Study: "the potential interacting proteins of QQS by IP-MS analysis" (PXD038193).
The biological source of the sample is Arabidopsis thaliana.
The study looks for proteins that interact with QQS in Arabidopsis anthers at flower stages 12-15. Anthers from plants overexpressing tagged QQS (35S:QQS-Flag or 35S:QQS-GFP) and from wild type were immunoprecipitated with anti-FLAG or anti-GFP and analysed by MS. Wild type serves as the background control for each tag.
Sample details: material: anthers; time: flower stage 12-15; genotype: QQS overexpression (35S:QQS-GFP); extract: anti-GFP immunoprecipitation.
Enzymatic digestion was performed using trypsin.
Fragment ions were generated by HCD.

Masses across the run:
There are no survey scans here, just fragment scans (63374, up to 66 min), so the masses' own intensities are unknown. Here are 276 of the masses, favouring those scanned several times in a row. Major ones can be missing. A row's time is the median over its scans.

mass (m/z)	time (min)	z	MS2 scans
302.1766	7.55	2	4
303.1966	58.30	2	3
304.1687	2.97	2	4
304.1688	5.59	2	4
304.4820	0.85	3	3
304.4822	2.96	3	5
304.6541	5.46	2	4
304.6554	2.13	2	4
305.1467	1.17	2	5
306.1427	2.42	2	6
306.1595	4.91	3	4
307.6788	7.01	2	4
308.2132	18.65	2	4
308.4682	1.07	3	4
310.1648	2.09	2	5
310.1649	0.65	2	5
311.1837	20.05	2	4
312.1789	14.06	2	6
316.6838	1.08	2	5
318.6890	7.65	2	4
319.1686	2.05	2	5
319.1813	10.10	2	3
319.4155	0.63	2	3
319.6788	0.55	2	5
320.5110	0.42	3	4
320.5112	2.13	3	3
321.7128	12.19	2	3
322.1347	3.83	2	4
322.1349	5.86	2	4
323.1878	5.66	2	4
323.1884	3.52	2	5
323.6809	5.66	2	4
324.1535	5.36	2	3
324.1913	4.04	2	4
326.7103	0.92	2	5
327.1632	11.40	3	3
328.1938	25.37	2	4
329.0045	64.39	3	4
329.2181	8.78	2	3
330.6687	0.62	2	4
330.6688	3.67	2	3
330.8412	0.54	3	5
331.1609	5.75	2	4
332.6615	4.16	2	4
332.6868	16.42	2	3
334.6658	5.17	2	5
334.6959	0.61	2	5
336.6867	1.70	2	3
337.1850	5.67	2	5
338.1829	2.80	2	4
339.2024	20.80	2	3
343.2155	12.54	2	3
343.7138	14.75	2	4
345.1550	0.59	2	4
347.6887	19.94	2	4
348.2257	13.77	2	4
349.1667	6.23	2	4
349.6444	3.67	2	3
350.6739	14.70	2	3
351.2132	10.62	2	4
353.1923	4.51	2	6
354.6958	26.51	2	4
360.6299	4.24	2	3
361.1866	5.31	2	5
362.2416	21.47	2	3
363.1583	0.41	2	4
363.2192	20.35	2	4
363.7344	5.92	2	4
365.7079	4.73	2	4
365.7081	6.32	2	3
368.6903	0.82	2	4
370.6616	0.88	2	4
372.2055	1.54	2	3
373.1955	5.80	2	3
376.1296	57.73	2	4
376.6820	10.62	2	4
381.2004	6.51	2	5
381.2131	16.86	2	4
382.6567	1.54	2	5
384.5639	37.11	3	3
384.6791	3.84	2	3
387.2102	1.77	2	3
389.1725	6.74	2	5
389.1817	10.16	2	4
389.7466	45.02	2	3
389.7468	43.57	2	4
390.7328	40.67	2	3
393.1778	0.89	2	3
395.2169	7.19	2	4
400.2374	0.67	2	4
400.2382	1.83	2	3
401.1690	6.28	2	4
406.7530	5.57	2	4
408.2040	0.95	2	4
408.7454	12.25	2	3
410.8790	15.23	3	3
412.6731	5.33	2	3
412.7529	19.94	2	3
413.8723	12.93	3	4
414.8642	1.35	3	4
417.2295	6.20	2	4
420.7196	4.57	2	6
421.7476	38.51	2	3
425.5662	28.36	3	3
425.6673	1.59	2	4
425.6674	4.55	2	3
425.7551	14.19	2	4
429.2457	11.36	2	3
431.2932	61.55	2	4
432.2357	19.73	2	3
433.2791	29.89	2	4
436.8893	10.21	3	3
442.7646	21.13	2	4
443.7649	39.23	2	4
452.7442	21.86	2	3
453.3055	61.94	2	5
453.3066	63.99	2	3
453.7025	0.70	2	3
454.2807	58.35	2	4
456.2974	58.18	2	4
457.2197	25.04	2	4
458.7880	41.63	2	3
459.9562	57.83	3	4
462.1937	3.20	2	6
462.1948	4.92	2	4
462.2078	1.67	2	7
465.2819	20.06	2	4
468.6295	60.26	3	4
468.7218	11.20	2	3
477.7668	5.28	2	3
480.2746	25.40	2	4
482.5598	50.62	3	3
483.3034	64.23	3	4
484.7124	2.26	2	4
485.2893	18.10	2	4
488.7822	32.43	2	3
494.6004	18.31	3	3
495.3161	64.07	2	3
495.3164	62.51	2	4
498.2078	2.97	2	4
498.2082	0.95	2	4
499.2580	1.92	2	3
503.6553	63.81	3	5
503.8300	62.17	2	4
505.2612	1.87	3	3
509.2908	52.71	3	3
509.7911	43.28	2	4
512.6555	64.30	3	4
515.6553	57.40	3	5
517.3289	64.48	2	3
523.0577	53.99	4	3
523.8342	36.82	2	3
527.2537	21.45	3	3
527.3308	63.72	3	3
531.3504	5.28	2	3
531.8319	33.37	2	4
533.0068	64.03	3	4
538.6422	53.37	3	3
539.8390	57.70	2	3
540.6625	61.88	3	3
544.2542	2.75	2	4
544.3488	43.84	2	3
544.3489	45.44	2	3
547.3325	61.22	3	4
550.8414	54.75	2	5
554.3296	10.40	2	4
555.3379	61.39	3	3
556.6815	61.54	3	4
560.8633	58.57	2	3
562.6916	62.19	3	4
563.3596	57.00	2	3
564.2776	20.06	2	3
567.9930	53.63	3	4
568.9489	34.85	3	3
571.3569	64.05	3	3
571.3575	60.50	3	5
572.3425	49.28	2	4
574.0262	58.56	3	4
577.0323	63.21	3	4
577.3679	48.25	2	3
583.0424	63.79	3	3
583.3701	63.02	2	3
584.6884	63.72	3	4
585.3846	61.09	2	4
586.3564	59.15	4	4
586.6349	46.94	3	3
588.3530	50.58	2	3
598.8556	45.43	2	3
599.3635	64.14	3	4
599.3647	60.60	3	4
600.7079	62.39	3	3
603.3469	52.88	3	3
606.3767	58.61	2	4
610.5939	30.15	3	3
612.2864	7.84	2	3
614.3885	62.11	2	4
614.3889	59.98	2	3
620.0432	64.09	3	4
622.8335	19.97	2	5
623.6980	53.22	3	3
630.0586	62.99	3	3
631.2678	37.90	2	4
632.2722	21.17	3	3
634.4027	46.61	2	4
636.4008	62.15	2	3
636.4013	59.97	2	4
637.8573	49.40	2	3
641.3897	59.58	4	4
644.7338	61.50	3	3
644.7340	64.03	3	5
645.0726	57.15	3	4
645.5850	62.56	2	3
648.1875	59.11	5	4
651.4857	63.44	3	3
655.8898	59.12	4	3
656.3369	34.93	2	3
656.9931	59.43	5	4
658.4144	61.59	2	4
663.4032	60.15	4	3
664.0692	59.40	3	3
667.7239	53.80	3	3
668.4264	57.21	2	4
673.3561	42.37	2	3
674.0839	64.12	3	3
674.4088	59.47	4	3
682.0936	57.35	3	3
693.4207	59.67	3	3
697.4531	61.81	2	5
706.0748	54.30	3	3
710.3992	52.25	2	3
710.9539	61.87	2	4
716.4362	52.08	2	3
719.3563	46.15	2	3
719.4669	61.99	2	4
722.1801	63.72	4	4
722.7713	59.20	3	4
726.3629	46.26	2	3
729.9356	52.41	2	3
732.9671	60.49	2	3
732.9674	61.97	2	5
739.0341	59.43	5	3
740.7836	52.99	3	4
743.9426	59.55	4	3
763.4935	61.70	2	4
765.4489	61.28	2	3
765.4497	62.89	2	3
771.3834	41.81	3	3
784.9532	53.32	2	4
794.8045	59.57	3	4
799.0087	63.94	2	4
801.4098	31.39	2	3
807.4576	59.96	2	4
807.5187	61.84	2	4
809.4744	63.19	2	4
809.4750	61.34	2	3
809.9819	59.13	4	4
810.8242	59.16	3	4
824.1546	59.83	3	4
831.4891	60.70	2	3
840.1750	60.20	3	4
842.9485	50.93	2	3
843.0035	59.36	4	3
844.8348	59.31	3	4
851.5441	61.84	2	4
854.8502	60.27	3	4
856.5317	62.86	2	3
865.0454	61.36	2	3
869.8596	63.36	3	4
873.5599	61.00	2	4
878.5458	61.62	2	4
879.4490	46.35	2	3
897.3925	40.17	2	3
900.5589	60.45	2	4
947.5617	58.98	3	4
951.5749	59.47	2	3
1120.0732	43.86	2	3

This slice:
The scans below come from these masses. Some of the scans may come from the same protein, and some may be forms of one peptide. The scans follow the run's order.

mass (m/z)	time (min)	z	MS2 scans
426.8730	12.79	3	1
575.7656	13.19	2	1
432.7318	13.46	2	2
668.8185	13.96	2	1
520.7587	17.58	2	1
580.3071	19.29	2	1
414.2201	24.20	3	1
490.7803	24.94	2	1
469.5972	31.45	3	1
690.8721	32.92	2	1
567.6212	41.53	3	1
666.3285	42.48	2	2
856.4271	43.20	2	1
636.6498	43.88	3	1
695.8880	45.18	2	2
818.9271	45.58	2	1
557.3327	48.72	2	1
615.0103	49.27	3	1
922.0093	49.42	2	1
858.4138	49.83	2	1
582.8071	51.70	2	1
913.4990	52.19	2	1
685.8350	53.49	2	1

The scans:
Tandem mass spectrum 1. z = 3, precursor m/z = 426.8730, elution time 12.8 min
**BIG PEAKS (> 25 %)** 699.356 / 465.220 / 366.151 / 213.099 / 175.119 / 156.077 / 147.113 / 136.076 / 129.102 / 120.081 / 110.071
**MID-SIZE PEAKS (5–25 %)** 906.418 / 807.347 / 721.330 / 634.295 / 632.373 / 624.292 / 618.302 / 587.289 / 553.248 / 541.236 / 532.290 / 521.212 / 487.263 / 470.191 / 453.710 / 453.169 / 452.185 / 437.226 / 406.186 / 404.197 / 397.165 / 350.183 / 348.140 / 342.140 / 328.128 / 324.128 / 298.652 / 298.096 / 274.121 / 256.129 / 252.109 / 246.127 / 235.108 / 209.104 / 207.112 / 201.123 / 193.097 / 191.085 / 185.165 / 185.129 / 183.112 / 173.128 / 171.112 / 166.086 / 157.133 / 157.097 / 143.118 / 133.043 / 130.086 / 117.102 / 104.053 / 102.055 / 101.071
Top candidate: VC[Carbamidomethyl]LVC[Carbamidomethyl]DKPC[Carbamidomethyl]K (90%)
Ion assignments: 129.10 (y_1-H2O), 147.11 (y_1), 130.09 (y_1-NH3), 133.04 (Imm-C(cam)), 404.20 (y_3), 807.35 (y_6), 906.42 (y_7), 532.29 (y_4), 453.71 (y_7^2+)

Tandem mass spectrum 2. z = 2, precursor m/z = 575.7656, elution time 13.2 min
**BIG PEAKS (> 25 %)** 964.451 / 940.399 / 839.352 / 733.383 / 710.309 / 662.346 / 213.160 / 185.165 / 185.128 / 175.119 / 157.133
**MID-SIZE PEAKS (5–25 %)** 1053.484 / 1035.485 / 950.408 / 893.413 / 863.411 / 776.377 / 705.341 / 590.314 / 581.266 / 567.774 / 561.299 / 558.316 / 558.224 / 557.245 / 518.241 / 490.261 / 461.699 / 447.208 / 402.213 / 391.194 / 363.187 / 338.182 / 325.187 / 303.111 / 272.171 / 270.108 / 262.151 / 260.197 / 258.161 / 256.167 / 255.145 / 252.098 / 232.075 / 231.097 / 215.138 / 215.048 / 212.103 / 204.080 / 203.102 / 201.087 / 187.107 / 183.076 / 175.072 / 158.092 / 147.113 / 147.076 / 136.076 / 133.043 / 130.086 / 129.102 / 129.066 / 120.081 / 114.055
Top candidate: [Acetyl]-ASSSADNLTDK (90%)
Ion assignments: 147.11 (y_1), 863.41 (y_8), 129.10 (y_1-H2O), 776.38 (y_7), 270.11 (b_3-H2O), 363.19 (y_3), 705.34 (y_6), 201.09 (b_2), 114.06 (b_1), 590.31 (y_5), 130.09 (y_1-NH3), 183.08 (b_2-H2O)
Probably mixed in: LAAC[Carbamidomethyl]ATAVESR [z=2] - 175.12 (y_1), 185.13 (b_2), 256.17 (b_3), 262.15 (y_2), 391.19 (y_3), 490.26 (y_4), 561.30 (y_5), 662.35 (y_6), 733.38 (y_7), 893.41 (y_8), 964.45 (y_9), 1035.49 (y_10)

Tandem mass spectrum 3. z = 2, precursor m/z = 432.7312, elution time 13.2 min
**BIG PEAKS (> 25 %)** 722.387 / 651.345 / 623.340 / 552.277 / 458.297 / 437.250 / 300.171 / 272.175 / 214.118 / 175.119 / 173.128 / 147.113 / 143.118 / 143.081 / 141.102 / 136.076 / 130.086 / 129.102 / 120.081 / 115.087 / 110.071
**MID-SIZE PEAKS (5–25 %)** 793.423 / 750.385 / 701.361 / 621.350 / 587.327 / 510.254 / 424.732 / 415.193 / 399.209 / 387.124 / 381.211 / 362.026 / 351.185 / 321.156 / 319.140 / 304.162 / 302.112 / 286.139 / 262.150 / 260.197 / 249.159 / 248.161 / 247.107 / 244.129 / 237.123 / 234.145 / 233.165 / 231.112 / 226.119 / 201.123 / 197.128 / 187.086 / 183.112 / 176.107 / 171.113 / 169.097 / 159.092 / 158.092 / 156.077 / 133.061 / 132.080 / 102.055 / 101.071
Top candidate: AAAVDVYR (99%)
Ion assignments: 115.09 (a_2), 143.08 (b_2), 136.08 (Imm-Y), 175.12 (y_1), 552.28 (y_4), 722.39 (y_6), 214.12 (b_3), 651.35 (y_5), 437.25 (y_3), 286.14 (int. AVD), 321.16 (y_2-NH3), 158.09 (y_1-NH3), 793.42 (y_7)

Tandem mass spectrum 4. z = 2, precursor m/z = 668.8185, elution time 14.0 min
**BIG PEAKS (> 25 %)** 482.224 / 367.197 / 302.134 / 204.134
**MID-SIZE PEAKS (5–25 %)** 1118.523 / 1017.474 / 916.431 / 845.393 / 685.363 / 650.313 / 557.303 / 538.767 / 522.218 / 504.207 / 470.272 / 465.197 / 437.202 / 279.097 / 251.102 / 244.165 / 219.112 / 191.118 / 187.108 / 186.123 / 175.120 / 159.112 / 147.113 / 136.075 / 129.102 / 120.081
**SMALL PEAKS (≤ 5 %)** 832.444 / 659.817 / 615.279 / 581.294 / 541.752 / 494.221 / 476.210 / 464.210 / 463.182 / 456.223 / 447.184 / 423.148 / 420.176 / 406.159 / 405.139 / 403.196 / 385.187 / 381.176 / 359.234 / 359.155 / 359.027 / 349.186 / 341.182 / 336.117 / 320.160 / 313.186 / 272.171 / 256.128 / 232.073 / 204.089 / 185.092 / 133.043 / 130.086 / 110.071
Top candidate: AFTTAC[Carbamidomethyl]QSPTPR (99%)
Ion assignments: 191.12 (a_2), 845.39 (y_7), 219.11 (b_2), 916.43 (y_8), 120.08 (Imm-F), 557.30 (y_5), 175.12 (y_1), 1017.47 (y_9), 470.27 (y_4), 1118.52 (y_10), 685.36 (y_6), 272.17 (y_2), 403.20 (b_4-H2O), 320.16 (b_3), 133.04 (Imm-C(cam)), 659.82 (parent-H2O^2+)

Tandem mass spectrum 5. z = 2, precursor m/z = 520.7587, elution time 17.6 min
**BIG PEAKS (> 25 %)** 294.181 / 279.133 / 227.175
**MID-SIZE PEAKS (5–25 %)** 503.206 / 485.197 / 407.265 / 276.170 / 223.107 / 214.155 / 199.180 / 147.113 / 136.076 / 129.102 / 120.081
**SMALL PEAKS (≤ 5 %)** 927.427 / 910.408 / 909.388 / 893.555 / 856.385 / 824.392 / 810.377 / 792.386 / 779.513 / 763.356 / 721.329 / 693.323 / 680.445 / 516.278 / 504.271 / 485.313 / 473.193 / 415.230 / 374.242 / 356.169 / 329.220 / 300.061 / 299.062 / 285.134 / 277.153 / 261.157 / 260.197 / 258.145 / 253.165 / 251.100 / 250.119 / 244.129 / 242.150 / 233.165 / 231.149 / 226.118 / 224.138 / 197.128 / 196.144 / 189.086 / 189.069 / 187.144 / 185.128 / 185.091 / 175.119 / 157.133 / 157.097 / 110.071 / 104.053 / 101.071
Top candidate: LAYTDMAQK (90%)
Ion assignments: 129.10 (y_1-H2O), 147.11 (y_1), 136.08 (Imm-Y), 157.13 (a_2), 101.07 (Imm-Q), 104.05 (Imm-M), 185.13 (b_2), 856.39 (y_7), 693.32 (y_6), 258.15 (y_2-NH3), 927.43 (y_8)

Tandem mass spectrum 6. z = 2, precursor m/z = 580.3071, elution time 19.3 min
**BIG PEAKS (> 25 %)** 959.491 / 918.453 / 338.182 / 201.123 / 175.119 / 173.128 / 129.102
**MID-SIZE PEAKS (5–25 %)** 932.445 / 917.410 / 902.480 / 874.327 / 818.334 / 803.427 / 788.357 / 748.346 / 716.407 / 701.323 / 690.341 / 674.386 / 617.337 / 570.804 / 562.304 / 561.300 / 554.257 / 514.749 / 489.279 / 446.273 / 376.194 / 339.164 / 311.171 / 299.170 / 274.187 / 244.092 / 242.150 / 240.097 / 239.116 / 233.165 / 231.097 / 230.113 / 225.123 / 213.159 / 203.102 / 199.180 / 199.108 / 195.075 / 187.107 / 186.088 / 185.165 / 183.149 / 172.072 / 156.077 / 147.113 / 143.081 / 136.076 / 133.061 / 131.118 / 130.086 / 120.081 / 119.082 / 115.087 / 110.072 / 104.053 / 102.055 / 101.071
Top candidate: SLGGEVQLNSR (99%)
Ion assignments: 173.13 (a_2), 959.49 (y_9), 201.12 (b_2), 175.12 (y_1), 617.34 (y_5), 716.41 (y_6), 489.28 (y_4), 244.09 (int. GGE), 101.07 (Imm-Q), 376.19 (y_3), 102.06 (Imm-E)

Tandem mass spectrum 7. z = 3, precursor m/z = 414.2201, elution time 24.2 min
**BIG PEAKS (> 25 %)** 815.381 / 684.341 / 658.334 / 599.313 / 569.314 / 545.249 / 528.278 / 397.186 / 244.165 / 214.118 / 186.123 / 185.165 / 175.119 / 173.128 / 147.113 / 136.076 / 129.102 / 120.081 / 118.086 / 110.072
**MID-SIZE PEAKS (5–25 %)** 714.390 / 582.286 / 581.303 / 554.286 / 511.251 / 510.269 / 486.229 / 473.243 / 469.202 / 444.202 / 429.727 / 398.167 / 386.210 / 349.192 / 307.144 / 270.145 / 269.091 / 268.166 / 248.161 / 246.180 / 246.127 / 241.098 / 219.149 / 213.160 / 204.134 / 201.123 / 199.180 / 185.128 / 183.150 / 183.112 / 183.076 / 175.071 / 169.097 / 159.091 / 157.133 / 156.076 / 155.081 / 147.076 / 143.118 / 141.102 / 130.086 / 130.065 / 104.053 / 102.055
Top candidate: LVNVMDSGLHR (99%)
Ion assignments: 185.17 (a_2), 815.38 (y_7), 110.07 (Imm-H), 684.34 (y_6), 175.12 (y_1), 569.31 (y_5), 213.16 (b_2), 104.05 (Imm-M)

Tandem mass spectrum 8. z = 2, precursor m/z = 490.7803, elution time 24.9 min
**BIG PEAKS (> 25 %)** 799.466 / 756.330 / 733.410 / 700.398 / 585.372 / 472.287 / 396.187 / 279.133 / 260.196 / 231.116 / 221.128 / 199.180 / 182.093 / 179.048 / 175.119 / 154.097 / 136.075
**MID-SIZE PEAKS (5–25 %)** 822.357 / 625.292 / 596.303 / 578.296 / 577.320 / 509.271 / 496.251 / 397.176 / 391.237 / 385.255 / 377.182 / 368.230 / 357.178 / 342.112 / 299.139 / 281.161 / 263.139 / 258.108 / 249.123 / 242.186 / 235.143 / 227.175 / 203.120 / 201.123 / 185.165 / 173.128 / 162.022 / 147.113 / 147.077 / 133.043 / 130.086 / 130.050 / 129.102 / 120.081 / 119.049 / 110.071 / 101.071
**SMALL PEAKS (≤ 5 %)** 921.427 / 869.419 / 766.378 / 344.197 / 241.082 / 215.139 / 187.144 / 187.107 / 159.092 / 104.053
Top candidate: no reliable match

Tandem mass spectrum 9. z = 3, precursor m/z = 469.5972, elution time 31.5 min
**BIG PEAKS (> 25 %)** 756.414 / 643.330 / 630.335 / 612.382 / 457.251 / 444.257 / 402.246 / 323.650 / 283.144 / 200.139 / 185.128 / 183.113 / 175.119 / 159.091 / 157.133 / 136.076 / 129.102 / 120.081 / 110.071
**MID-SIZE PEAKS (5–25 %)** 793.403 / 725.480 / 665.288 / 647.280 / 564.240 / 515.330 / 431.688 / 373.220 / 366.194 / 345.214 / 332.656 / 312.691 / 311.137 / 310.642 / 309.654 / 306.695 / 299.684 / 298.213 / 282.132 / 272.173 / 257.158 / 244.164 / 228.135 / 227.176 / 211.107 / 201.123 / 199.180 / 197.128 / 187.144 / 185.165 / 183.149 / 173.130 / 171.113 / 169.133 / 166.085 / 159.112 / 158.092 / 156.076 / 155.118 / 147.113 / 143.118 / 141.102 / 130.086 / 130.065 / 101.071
Top candidate: QVTDHTLPLNLR (99%)
Ion assignments: 612.38 (y_5), 175.12 (y_1), 110.07 (Imm-H), 402.25 (y_3), 200.14 (a_2), 306.70 (y_5^2+), 332.66 (b_6-H2O^2+), 515.33 (y_4), 282.13 (b_5-H2O^2+), 665.29 (b_6-NH3), 101.07 (a_1), 228.14 (b_2), 564.24 (b_5-NH3), 211.11 (b_2-NH3), 158.09 (y_1-NH3)

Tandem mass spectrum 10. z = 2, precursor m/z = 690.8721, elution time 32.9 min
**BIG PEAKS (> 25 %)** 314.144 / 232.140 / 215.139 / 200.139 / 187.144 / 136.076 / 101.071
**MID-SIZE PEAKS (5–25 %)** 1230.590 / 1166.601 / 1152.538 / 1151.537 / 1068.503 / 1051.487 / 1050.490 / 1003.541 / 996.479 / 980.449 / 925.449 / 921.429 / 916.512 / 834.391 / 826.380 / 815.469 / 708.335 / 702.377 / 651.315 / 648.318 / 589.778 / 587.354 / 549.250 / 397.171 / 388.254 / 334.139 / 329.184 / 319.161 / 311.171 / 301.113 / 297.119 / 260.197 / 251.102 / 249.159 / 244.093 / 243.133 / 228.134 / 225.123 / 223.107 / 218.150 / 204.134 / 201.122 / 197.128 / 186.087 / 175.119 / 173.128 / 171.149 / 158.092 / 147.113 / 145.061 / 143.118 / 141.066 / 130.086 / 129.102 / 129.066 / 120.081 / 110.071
Top candidate: TLYSTLDAQGIAK (99%)
Ion assignments: 215.14 (b_2), 187.14 (a_2), 136.08 (Imm-Y), 200.14 (y_2-H2O), 101.07 (Imm-Q), 1003.54 (y_10), 158.09 (int. QG-CO), 197.13 (b_2-H2O), 1166.60 (y_11), 186.09 (int. QG), 702.38 (y_7), 129.10 (y_1-H2O), 147.11 (y_1), 916.51 (y_9), 587.35 (y_6), 388.25 (y_4), 815.47 (y_8), 218.15 (y_2), 130.09 (y_1-NH3), 201.12 (y_2-NH3), 223.11 (int. YS-CO), 251.10 (int. YS)
Probably mixed in: EINGAGINASFAVHQDVDGR [z=3] - 175.12 (y_1), 232.14 (y_2), 243.13 (b_2), 826.38 (y_7), 925.45 (y_8), 996.48 (y_9), 1230.59 (y_11)

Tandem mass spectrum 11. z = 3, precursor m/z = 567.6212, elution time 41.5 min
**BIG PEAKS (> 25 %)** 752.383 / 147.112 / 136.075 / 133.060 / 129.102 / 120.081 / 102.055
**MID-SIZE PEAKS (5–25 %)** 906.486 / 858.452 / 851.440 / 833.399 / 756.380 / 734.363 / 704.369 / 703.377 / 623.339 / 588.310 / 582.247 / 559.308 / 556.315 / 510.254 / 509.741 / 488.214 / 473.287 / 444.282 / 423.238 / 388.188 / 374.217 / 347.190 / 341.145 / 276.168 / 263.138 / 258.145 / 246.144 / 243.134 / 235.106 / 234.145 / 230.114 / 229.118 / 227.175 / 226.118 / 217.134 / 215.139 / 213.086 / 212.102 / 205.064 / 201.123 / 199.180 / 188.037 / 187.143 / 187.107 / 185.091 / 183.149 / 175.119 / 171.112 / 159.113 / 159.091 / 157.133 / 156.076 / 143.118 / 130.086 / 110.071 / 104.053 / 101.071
Top candidate: FKFPQDSVELYAEK (98%)
Ion assignments: 120.08 (Imm-F), 136.08 (Imm-Y), 129.10 (y_1-H2O), 752.38 (y_6), 102.06 (Imm-E), 147.11 (y_1), 510.25 (y_4), 347.19 (y_3), 623.34 (y_5), 101.07 (Imm-Q), 130.09 (y_1-NH3), 851.44 (y_7), 276.17 (b_2), 734.36 (y_6-H2O), 341.15 (int. PQD), 423.24 (b_3), 258.15 (y_2-H2O), 488.21 (int. FPQD)

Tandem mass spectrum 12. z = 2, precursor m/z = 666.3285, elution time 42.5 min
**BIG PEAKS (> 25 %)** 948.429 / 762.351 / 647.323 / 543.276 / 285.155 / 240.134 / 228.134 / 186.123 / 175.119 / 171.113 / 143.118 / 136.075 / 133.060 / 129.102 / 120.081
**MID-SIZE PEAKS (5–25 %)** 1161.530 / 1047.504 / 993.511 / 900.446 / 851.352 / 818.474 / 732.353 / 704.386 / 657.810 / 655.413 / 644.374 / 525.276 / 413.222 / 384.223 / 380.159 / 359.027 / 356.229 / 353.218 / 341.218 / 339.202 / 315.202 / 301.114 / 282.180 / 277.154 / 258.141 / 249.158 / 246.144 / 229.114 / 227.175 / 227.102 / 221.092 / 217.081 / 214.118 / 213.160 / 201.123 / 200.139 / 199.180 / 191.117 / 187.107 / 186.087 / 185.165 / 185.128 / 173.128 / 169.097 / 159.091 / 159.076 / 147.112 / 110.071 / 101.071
Top candidate: GLNVWDSFTHR (99%)
Ion assignments: 285.16 (b_3), 948.43 (y_7), 143.12 (a_2), 762.35 (y_6), 647.32 (y_5), 120.08 (Imm-F), 175.12 (y_1), 186.12 (int. NV-CO), 171.11 (b_2), 228.13 (int. LN), 356.23 (a_4), 384.22 (b_4), 159.09 (Imm-W), 1047.50 (y_8), 214.12 (int. NV), 200.14 (int. LN-CO), 1161.53 (y_9), 413.22 (y_3), 110.07 (Imm-H), 657.81 (parent-NH3^2+)

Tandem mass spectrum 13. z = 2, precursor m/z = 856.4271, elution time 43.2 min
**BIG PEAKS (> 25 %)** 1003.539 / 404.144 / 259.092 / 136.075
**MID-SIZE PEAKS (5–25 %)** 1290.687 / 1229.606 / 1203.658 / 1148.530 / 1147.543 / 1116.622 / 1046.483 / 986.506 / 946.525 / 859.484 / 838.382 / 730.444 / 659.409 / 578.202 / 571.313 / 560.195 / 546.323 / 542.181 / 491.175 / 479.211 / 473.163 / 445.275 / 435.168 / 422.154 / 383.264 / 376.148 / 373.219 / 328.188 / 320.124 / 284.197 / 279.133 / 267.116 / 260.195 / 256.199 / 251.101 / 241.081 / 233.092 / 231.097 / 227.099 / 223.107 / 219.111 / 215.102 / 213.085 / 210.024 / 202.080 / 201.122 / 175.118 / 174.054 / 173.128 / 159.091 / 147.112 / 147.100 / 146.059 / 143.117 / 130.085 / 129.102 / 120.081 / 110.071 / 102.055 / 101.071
Top candidate: EEYSSIGSEALTNALK (99%)
Ion assignments: 1003.54 (y_10), 136.08 (Imm-Y), 259.09 (b_2), 404.14 (b_3-H2O), 1116.62 (y_11), 1203.66 (y_12), 546.32 (y_5), 946.53 (y_9), 1290.69 (y_13), 231.10 (a_2), 147.11 (y_1), 730.44 (y_7), 241.08 (b_2-H2O), 491.18 (b_4-H2O), 422.15 (b_3), 129.10 (y_1-H2O), 445.28 (y_4), 578.20 (b_5-H2O), 859.48 (y_8), 223.11 (int. YS-CO), 251.10 (int. YS), 173.13 (int. SI-CO), 233.09 (int. YS-H2O), 659.41 (y_6), 130.09 (y_1-NH3), 102.06 (a_1), 201.12 (int. SI), 260.20 (y_2), 986.51 (y_10-NH3)

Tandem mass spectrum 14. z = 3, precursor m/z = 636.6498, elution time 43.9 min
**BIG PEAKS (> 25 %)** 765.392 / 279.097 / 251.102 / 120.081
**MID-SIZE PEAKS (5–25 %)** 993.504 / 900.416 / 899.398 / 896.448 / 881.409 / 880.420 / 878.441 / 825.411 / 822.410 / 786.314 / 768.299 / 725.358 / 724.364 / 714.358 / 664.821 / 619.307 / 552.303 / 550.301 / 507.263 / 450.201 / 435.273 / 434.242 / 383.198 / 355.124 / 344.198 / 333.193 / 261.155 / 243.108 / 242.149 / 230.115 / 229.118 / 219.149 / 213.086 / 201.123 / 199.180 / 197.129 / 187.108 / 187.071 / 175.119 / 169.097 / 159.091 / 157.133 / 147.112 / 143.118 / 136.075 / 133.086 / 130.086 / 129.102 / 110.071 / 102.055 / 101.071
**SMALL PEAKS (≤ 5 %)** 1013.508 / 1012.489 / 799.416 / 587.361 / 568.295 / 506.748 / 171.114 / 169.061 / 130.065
Top candidate: EC[Carbamidomethyl]QRPDLLATSSDFLR (99%)
Ion assignments: 120.08 (Imm-F), 825.41 (y_7), 896.45 (y_8), 724.36 (y_6), 175.12 (y_1), 899.40 (b_7), 102.06 (a_1), 435.27 (y_3), 786.31 (b_6), 878.44 (y_8-H2O), 101.07 (Imm-Q), 550.30 (y_4), 1012.49 (b_8), 506.75 (b_8^2+)
Probably mixed in: DYIDPSFTWK [z=2] - 147.11 (y_1), 279.10 (b_2), 333.19 (y_2), 434.24 (y_3), 765.39 (y_6), 880.42 (y_7), 993.50 (y_8)

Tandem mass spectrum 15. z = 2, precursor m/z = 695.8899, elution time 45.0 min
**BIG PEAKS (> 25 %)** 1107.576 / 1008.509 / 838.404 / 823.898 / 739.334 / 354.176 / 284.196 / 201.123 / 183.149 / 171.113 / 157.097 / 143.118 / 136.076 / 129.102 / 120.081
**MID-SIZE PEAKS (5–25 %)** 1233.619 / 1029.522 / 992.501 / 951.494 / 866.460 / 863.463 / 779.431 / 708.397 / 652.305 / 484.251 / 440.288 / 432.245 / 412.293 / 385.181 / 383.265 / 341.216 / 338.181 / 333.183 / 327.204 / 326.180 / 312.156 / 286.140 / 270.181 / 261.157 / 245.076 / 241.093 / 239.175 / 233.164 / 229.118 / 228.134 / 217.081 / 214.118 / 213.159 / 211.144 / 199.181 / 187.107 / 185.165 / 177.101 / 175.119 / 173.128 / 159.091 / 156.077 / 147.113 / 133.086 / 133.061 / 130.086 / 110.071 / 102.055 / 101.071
Top candidate: GLIVGLVSNAEYR (99%)
Ion assignments: 1008.51 (y_9), 284.20 (b_3), 739.33 (y_6), 838.40 (y_7), 136.08 (Imm-Y), 1107.58 (y_10), 171.11 (b_2), 143.12 (a_2), 270.18 (int. IVG), 338.18 (y_2), 175.12 (y_1), 951.49 (y_8), 440.29 (b_5), 652.31 (y_5), 102.06 (Imm-E), 383.27 (b_4), 412.29 (a_5)

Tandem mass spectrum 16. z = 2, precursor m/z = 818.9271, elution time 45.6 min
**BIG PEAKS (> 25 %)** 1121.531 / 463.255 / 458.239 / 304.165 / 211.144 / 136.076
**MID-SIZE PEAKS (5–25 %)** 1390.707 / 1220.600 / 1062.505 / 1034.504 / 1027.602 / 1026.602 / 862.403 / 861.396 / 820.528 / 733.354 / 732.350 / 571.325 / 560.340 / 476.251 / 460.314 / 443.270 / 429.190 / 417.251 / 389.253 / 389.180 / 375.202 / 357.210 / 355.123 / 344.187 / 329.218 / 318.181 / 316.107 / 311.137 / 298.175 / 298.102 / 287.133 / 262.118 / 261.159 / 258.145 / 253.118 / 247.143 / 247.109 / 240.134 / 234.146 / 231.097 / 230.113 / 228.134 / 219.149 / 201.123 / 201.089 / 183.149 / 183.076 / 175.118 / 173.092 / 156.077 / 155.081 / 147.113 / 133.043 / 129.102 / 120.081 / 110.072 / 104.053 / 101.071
Top candidate: VFGLVSGDVDSDLVSK (90%)
Ion assignments: 304.17 (b_3), 1121.53 (y_11), 120.08 (Imm-F), 389.25 (a_4), 219.15 (a_2), 417.25 (b_4), 247.14 (b_2), 1220.60 (y_12), 318.18 (int. FGL), 129.10 (y_1-H2O), 1034.50 (y_10), 147.11 (y_1), 357.21 (int. GLVS), 234.15 (y_2), 1390.71 (y_14)

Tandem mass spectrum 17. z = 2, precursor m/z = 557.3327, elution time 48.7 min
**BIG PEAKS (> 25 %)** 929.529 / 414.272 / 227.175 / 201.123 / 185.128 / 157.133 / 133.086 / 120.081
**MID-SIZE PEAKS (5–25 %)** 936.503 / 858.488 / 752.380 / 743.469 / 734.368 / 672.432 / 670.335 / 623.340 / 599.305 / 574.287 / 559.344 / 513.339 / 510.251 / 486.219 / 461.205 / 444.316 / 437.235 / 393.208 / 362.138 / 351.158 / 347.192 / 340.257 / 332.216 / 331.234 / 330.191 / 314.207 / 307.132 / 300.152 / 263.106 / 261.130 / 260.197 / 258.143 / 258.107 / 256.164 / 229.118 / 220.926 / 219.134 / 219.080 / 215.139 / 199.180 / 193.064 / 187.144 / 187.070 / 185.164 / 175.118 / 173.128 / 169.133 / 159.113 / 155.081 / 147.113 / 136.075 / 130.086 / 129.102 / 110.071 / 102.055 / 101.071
Top candidate: ALADALDIALK (90%)
Ion assignments: 157.13 (a_2), 185.13 (b_2), 929.53 (y_9), 129.10 (y_1-H2O), 147.11 (y_1), 858.49 (y_8), 130.09 (y_1-NH3), 743.47 (y_7), 444.32 (y_4), 672.43 (y_6), 300.15 (int. LAD), 331.23 (y_3), 314.21 (y_3-NH3), 559.34 (y_5), 258.11 (int. ADA), 260.20 (y_2), 670.34 (b_7), 256.16 (b_3)
Probably mixed in: FKFPVDSVELYAEK [z=3] - 347.19 (y_3), 510.25 (y_4), 623.34 (y_5), 752.38 (y_6)

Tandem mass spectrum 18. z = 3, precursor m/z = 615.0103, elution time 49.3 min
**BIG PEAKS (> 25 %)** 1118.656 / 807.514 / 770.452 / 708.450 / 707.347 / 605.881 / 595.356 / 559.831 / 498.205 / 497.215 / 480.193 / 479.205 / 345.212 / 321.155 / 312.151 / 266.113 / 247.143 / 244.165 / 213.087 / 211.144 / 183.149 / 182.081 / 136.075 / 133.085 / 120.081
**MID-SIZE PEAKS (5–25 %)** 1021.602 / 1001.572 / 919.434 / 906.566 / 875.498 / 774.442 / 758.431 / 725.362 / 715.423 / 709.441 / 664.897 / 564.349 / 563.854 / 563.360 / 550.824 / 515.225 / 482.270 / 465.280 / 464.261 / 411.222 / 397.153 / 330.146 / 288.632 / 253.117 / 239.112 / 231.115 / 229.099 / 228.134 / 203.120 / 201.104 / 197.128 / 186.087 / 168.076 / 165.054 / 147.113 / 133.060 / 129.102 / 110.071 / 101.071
Top candidate: QGPMTPLPDVVIIHTPK (99%)
Ion assignments: 559.83 (y_10^2+), 266.11 (b_3-NH3), 183.15 (int. PL-CO), 1118.66 (y_10), 213.09 (int. PD), 211.14 (int. PL), 244.17 (y_2), 595.36 (y_5), 498.21 (b_5-NH3), 707.35 (b_7-H2O), 807.51 (y_7), 345.21 (y_3), 497.22 (b_5-H2O), 664.90 (y_12^2+), 482.27 (y_4), 330.15 (int. PMT), 101.07 (a_1), 110.07 (Imm-H), 186.09 (b_2), 411.22 (int. PDVV), 465.28 (int. IIHT), 919.43 (b_9-H2O), 1021.60 (y_9), 515.23 (b_5), 129.10 (y_1-H2O), 464.26 (y_4-H2O), 239.11 (int. HT), 147.11 (y_1), 550.82 (y_10-H2O^2+), 168.08 (b_2-H2O), 201.10 (int. PM-CO), 906.57 (y_8), 715.42 (y_13^2+), 397.15 (b_4-NH3), 725.36 (b_7), 229.10 (int. PM)

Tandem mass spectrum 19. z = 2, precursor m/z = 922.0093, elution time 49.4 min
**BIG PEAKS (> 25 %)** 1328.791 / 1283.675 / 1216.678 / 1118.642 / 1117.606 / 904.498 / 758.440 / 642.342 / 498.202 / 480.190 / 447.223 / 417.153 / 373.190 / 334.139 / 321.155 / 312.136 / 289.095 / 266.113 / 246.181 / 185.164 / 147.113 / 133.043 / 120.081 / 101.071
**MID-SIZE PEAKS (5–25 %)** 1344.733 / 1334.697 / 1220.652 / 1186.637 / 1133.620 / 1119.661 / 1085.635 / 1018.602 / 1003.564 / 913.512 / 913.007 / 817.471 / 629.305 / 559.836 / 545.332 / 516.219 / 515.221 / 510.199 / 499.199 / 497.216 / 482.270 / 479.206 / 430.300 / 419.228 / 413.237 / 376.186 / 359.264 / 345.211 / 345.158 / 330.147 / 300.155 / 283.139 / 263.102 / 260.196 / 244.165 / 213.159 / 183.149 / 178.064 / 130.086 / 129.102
The same neutral mass as scan 18, at another charge and at about the same time. Recurring here: that scan's b_5, y_1, y_2, y_3, y_4, y_10 and y_10^2+.
Top candidate: QGPMTPLPDVVIIHTPK (90%)
Ion assignments: 1328.79 (y_12), 1118.64 (y_10), 147.11 (y_1), 101.07 (a_1), 498.20 (b_5-NH3), 312.14 (int. PMT-H2O), 266.11 (b_3-NH3), 244.17 (y_2), 1344.73 (b_13-NH3), 330.15 (int. PMT), 913.51 (parent-H2O^2+ 13C), 129.10 (y_1-H2O), 130.09 (y_1-NH3), 283.14 (b_3), 497.22 (b_5-H2O), 482.27 (y_4), 559.84 (y_10^2+), 345.21 (y_3), 515.22 (b_5), 913.01 (parent-H2O^2+)
Probably mixed in: FSQM[Oxidation]NSDLFGGVDAIVK [z=2] - 246.18 (y_2), 359.26 (y_3), 430.30 (y_4), 510.20 (b_4), 545.33 (y_5), 758.44 (y_8), 1133.62 (y_11), 1220.65 (y_12), 1334.70 (y_13)

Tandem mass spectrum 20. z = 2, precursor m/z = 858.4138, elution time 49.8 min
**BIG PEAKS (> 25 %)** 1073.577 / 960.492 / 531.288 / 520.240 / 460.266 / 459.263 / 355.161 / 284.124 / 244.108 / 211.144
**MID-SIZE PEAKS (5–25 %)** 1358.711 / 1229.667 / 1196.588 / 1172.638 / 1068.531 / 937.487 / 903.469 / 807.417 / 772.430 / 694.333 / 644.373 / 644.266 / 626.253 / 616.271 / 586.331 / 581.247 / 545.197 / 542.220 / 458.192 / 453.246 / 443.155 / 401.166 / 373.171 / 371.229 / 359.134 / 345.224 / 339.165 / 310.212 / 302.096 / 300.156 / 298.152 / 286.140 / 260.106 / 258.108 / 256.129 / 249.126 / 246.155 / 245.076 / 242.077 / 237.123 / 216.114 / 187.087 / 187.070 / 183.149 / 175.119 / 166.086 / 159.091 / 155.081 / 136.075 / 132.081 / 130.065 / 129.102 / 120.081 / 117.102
Top candidate: VC[Carbamidomethyl]PSHILNFQPGEAF (90%)
Ion assignments: 520.24 (y_5), 120.08 (Imm-F), 1196.59 (b_10), 260.11 (b_2), 694.33 (b_6), 166.09 (y_1), 1068.53 (b_9), 807.42 (b_7), 581.25 (b_5), 237.12 (y_2)

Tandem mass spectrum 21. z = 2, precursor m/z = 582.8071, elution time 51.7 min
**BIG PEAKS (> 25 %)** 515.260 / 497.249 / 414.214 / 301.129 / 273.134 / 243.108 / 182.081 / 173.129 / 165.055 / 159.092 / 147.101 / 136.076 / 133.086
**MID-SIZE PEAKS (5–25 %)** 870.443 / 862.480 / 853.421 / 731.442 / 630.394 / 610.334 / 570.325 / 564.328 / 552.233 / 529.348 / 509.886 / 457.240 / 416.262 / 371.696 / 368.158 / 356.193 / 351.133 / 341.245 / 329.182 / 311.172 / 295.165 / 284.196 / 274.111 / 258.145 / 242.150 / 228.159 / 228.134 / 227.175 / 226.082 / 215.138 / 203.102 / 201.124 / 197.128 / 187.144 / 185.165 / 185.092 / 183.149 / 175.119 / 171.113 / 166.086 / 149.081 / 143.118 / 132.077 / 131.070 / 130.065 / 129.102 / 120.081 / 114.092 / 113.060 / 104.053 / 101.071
Top candidate: NWITINQLY (99%)
Ion assignments: 182.08 (y_1), 159.09 (Imm-W), 136.08 (Imm-Y), 301.13 (b_2), 273.13 (a_2), 414.21 (b_3), 243.11 (int. NQ), 497.25 (b_4-H2O), 515.26 (b_4), 101.07 (Imm-Q), 610.33 (b_5-H2O), 356.19 (int. INQ), 215.14 (int. IT), 295.17 (y_2), 870.44 (b_7), 228.13 (int. IN), 329.18 (int. TIN), 457.24 (int. TINQ), 187.14 (int. IT-CO), 311.17 (int. TIN-H2O), 197.13 (int. IT-H2O), 242.15 (int. QL), 853.42 (b_7-NH3)

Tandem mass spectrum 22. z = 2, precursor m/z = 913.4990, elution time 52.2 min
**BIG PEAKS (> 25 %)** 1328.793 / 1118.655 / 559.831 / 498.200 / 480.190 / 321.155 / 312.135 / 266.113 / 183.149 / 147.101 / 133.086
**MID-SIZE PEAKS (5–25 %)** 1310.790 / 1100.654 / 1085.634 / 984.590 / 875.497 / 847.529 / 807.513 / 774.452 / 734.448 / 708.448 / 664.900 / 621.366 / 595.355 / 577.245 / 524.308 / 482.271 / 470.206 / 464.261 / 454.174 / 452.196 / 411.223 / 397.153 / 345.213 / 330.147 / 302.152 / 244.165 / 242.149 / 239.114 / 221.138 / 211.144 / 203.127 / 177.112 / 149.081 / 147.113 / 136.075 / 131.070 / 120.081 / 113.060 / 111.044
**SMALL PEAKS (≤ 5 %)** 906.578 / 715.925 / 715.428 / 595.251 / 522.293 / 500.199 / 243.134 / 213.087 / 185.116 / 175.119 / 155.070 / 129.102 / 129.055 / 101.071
Compared with scan 19, this peptide measures about 17.02 Da lighter. The peaks in common include that scan's y_1, y_2, y_3, y_4, y_10, y_10^2+ and y_12. Shifted by that mass: that scan's b_3 to 266.11, b_5 to 498.20.
Top candidate: [Gln->pyro-Glu]-QGPMTPLPDVVIIHTPK (99%)
Ion assignments: 480.19 (b_5-H2O), 498.20 (b_5), 1328.79 (y_12), 266.11 (b_3), 1118.66 (y_10), 312.14 (int. PMT-H2O), 183.15 (int. PL-CO), 559.83 (y_10^2+), 397.15 (b_4), 211.14 (int. PL), 244.17 (y_2), 330.15 (int. PMT), 482.27 (y_4), 595.36 (y_5), 345.21 (y_3), 664.90 (y_12^2+), 577.25 (b_6-H2O), 470.21 (a_5), 464.26 (y_4-H2O), 1310.79 (y_12-H2O), 239.11 (int. HT), 524.31 (int. PDVVI), 147.11 (y_1), 411.22 (int. PDVV), 1100.65 (y_10-H2O), 807.51 (y_7), 522.29 (int. PLPDV), 129.10 (y_1-H2O), 101.07 (Imm-Q), 213.09 (int. PD), 906.58 (y_8), 715.93 (y_13^2+ 13C), 595.25 (b_6), 715.43 (y_13^2+)

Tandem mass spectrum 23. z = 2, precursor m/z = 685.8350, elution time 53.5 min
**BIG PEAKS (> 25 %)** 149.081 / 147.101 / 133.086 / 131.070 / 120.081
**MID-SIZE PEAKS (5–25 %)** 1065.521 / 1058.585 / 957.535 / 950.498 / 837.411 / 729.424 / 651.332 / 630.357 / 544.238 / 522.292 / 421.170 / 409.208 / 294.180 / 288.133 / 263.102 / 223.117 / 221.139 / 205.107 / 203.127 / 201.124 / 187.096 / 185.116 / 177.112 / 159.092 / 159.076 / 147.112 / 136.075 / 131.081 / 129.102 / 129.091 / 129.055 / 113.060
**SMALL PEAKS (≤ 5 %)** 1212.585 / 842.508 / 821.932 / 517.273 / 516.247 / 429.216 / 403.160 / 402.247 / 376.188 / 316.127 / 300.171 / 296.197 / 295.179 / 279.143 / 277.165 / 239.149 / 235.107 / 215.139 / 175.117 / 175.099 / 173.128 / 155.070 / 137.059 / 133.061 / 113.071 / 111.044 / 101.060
Top candidate: GTFDLWELDFK (99%)
Ion assignments: 120.08 (Imm-F), 294.18 (y_2), 837.41 (y_6), 651.33 (y_5), 159.08 (b_2), 409.21 (y_3), 522.29 (y_4), 1065.52 (y_8), 131.08 (a_2), 950.50 (y_7), 288.13 (b_3-H2O), 147.11 (y_1), 159.09 (Imm-W), 421.17 (b_4), 129.10 (y_1-H2O), 544.24 (int. DLWE), 403.16 (b_4-H2O), 516.25 (b_5-H2O), 1212.59 (y_9), 376.19 (int. FDL)
Probably mixed in: LSLTDIVIDINR [z=2] - 175.12 (y_1), 201.12 (b_2), 402.25 (y_3), 517.27 (y_4), 630.36 (y_5), 729.42 (y_6), 842.51 (y_7), 957.54 (y_8), 1058.59 (y_9)

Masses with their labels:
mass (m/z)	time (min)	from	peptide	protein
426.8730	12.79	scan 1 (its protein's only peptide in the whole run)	VC[Carbamidomethyl]LVC[Carbamidomethyl]DKPC[Carbamidomethyl]K	CSU1 (rests on one peptide)
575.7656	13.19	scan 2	[Acetyl]-ASSSADNLTDK	AGD8
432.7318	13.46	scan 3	AAAVDVYR	TGG1
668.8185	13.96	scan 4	AFTTAC[Carbamidomethyl]QSPTPR	hypothetical protein (A0A7G2EIZ2)
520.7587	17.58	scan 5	LAYTDMAQK	hypothetical protein (A0A178UJ81)
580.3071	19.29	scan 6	SLGGEVQLNSR	PDS
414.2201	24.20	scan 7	LVNVMDSGLHR	ARM repeat superfamily protein (F4K2C1)
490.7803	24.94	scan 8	not assigned	-
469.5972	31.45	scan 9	QVTDHTLPLNLR	ARM repeat superfamily protein (F4K2C1)
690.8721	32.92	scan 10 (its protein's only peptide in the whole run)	TLYSTLDAQGIAK	At1g62600 (rests on one peptide)
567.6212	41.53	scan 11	FKFPQDSVELYAEK	RPS3C
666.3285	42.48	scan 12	GLNVWDSFTHR	TGG1
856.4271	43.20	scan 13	EEYSSIGSEALTNALK	DCD
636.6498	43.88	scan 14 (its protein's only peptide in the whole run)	EC[Carbamidomethyl]QRPDLLATSSDFLR	LWD1 (or a close relative) (rests on one peptide)
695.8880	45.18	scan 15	GLIVGLVSNAEYR	hypothetical protein (A0A178UJ81)
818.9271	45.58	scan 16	VFGLVSGDVDSDLVSK	PSD
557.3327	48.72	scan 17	ALADALDIALK	ARM repeat superfamily protein (F4K2C1)
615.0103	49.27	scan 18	QGPMTPLPDVVIIHTPK	RPS3C
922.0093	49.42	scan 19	QGPMTPLPDVVIIHTPK	RPS3C
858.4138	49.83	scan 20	VC[Carbamidomethyl]PSHILNFQPGEAF	BCA4
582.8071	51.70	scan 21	NWITINQLY	TGG1
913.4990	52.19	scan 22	[Gln->pyro-Glu]-QGPMTPLPDVVIIHTPK	RPS3C
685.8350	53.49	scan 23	GTFDLWELDFK	BCA4 (or a close relative)

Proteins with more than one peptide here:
- Scans 3, 12 and 21: 3 peptides of Myrosinase 1 (TGG1, P37702). These scans cover residues 65-75, 199-207 and 253-260 of its 541 residues.
- Scans 5 and 15: 2 peptides of hypothetical protein (At5g44730, A0A178UJ81). These scans cover residues 54-62 and 132-144 of its 255 residues.
- Scans 7, 9 and 17: 3 peptides of ARM repeat superfamily protein (At5g06120, F4K2C1). These scans cover residues 74-85, 526-536 and 851-861 of its 1066 residues.
- Scans 11, 18, 19 and 22: 2 peptides of Small ribosomal subunit protein uS3x (RPS3C, Q9FJA6). These scans cover residues 77-90 and 198-214 of its 248 residues.
- Scans 20 and 23: 2 peptides of Beta carbonic anhydrase 4 (BCA4, Q94CE4). These scans cover residues 114-128 and 262-272 of its 280 residues. 1 of the peptides could also come from a close relative.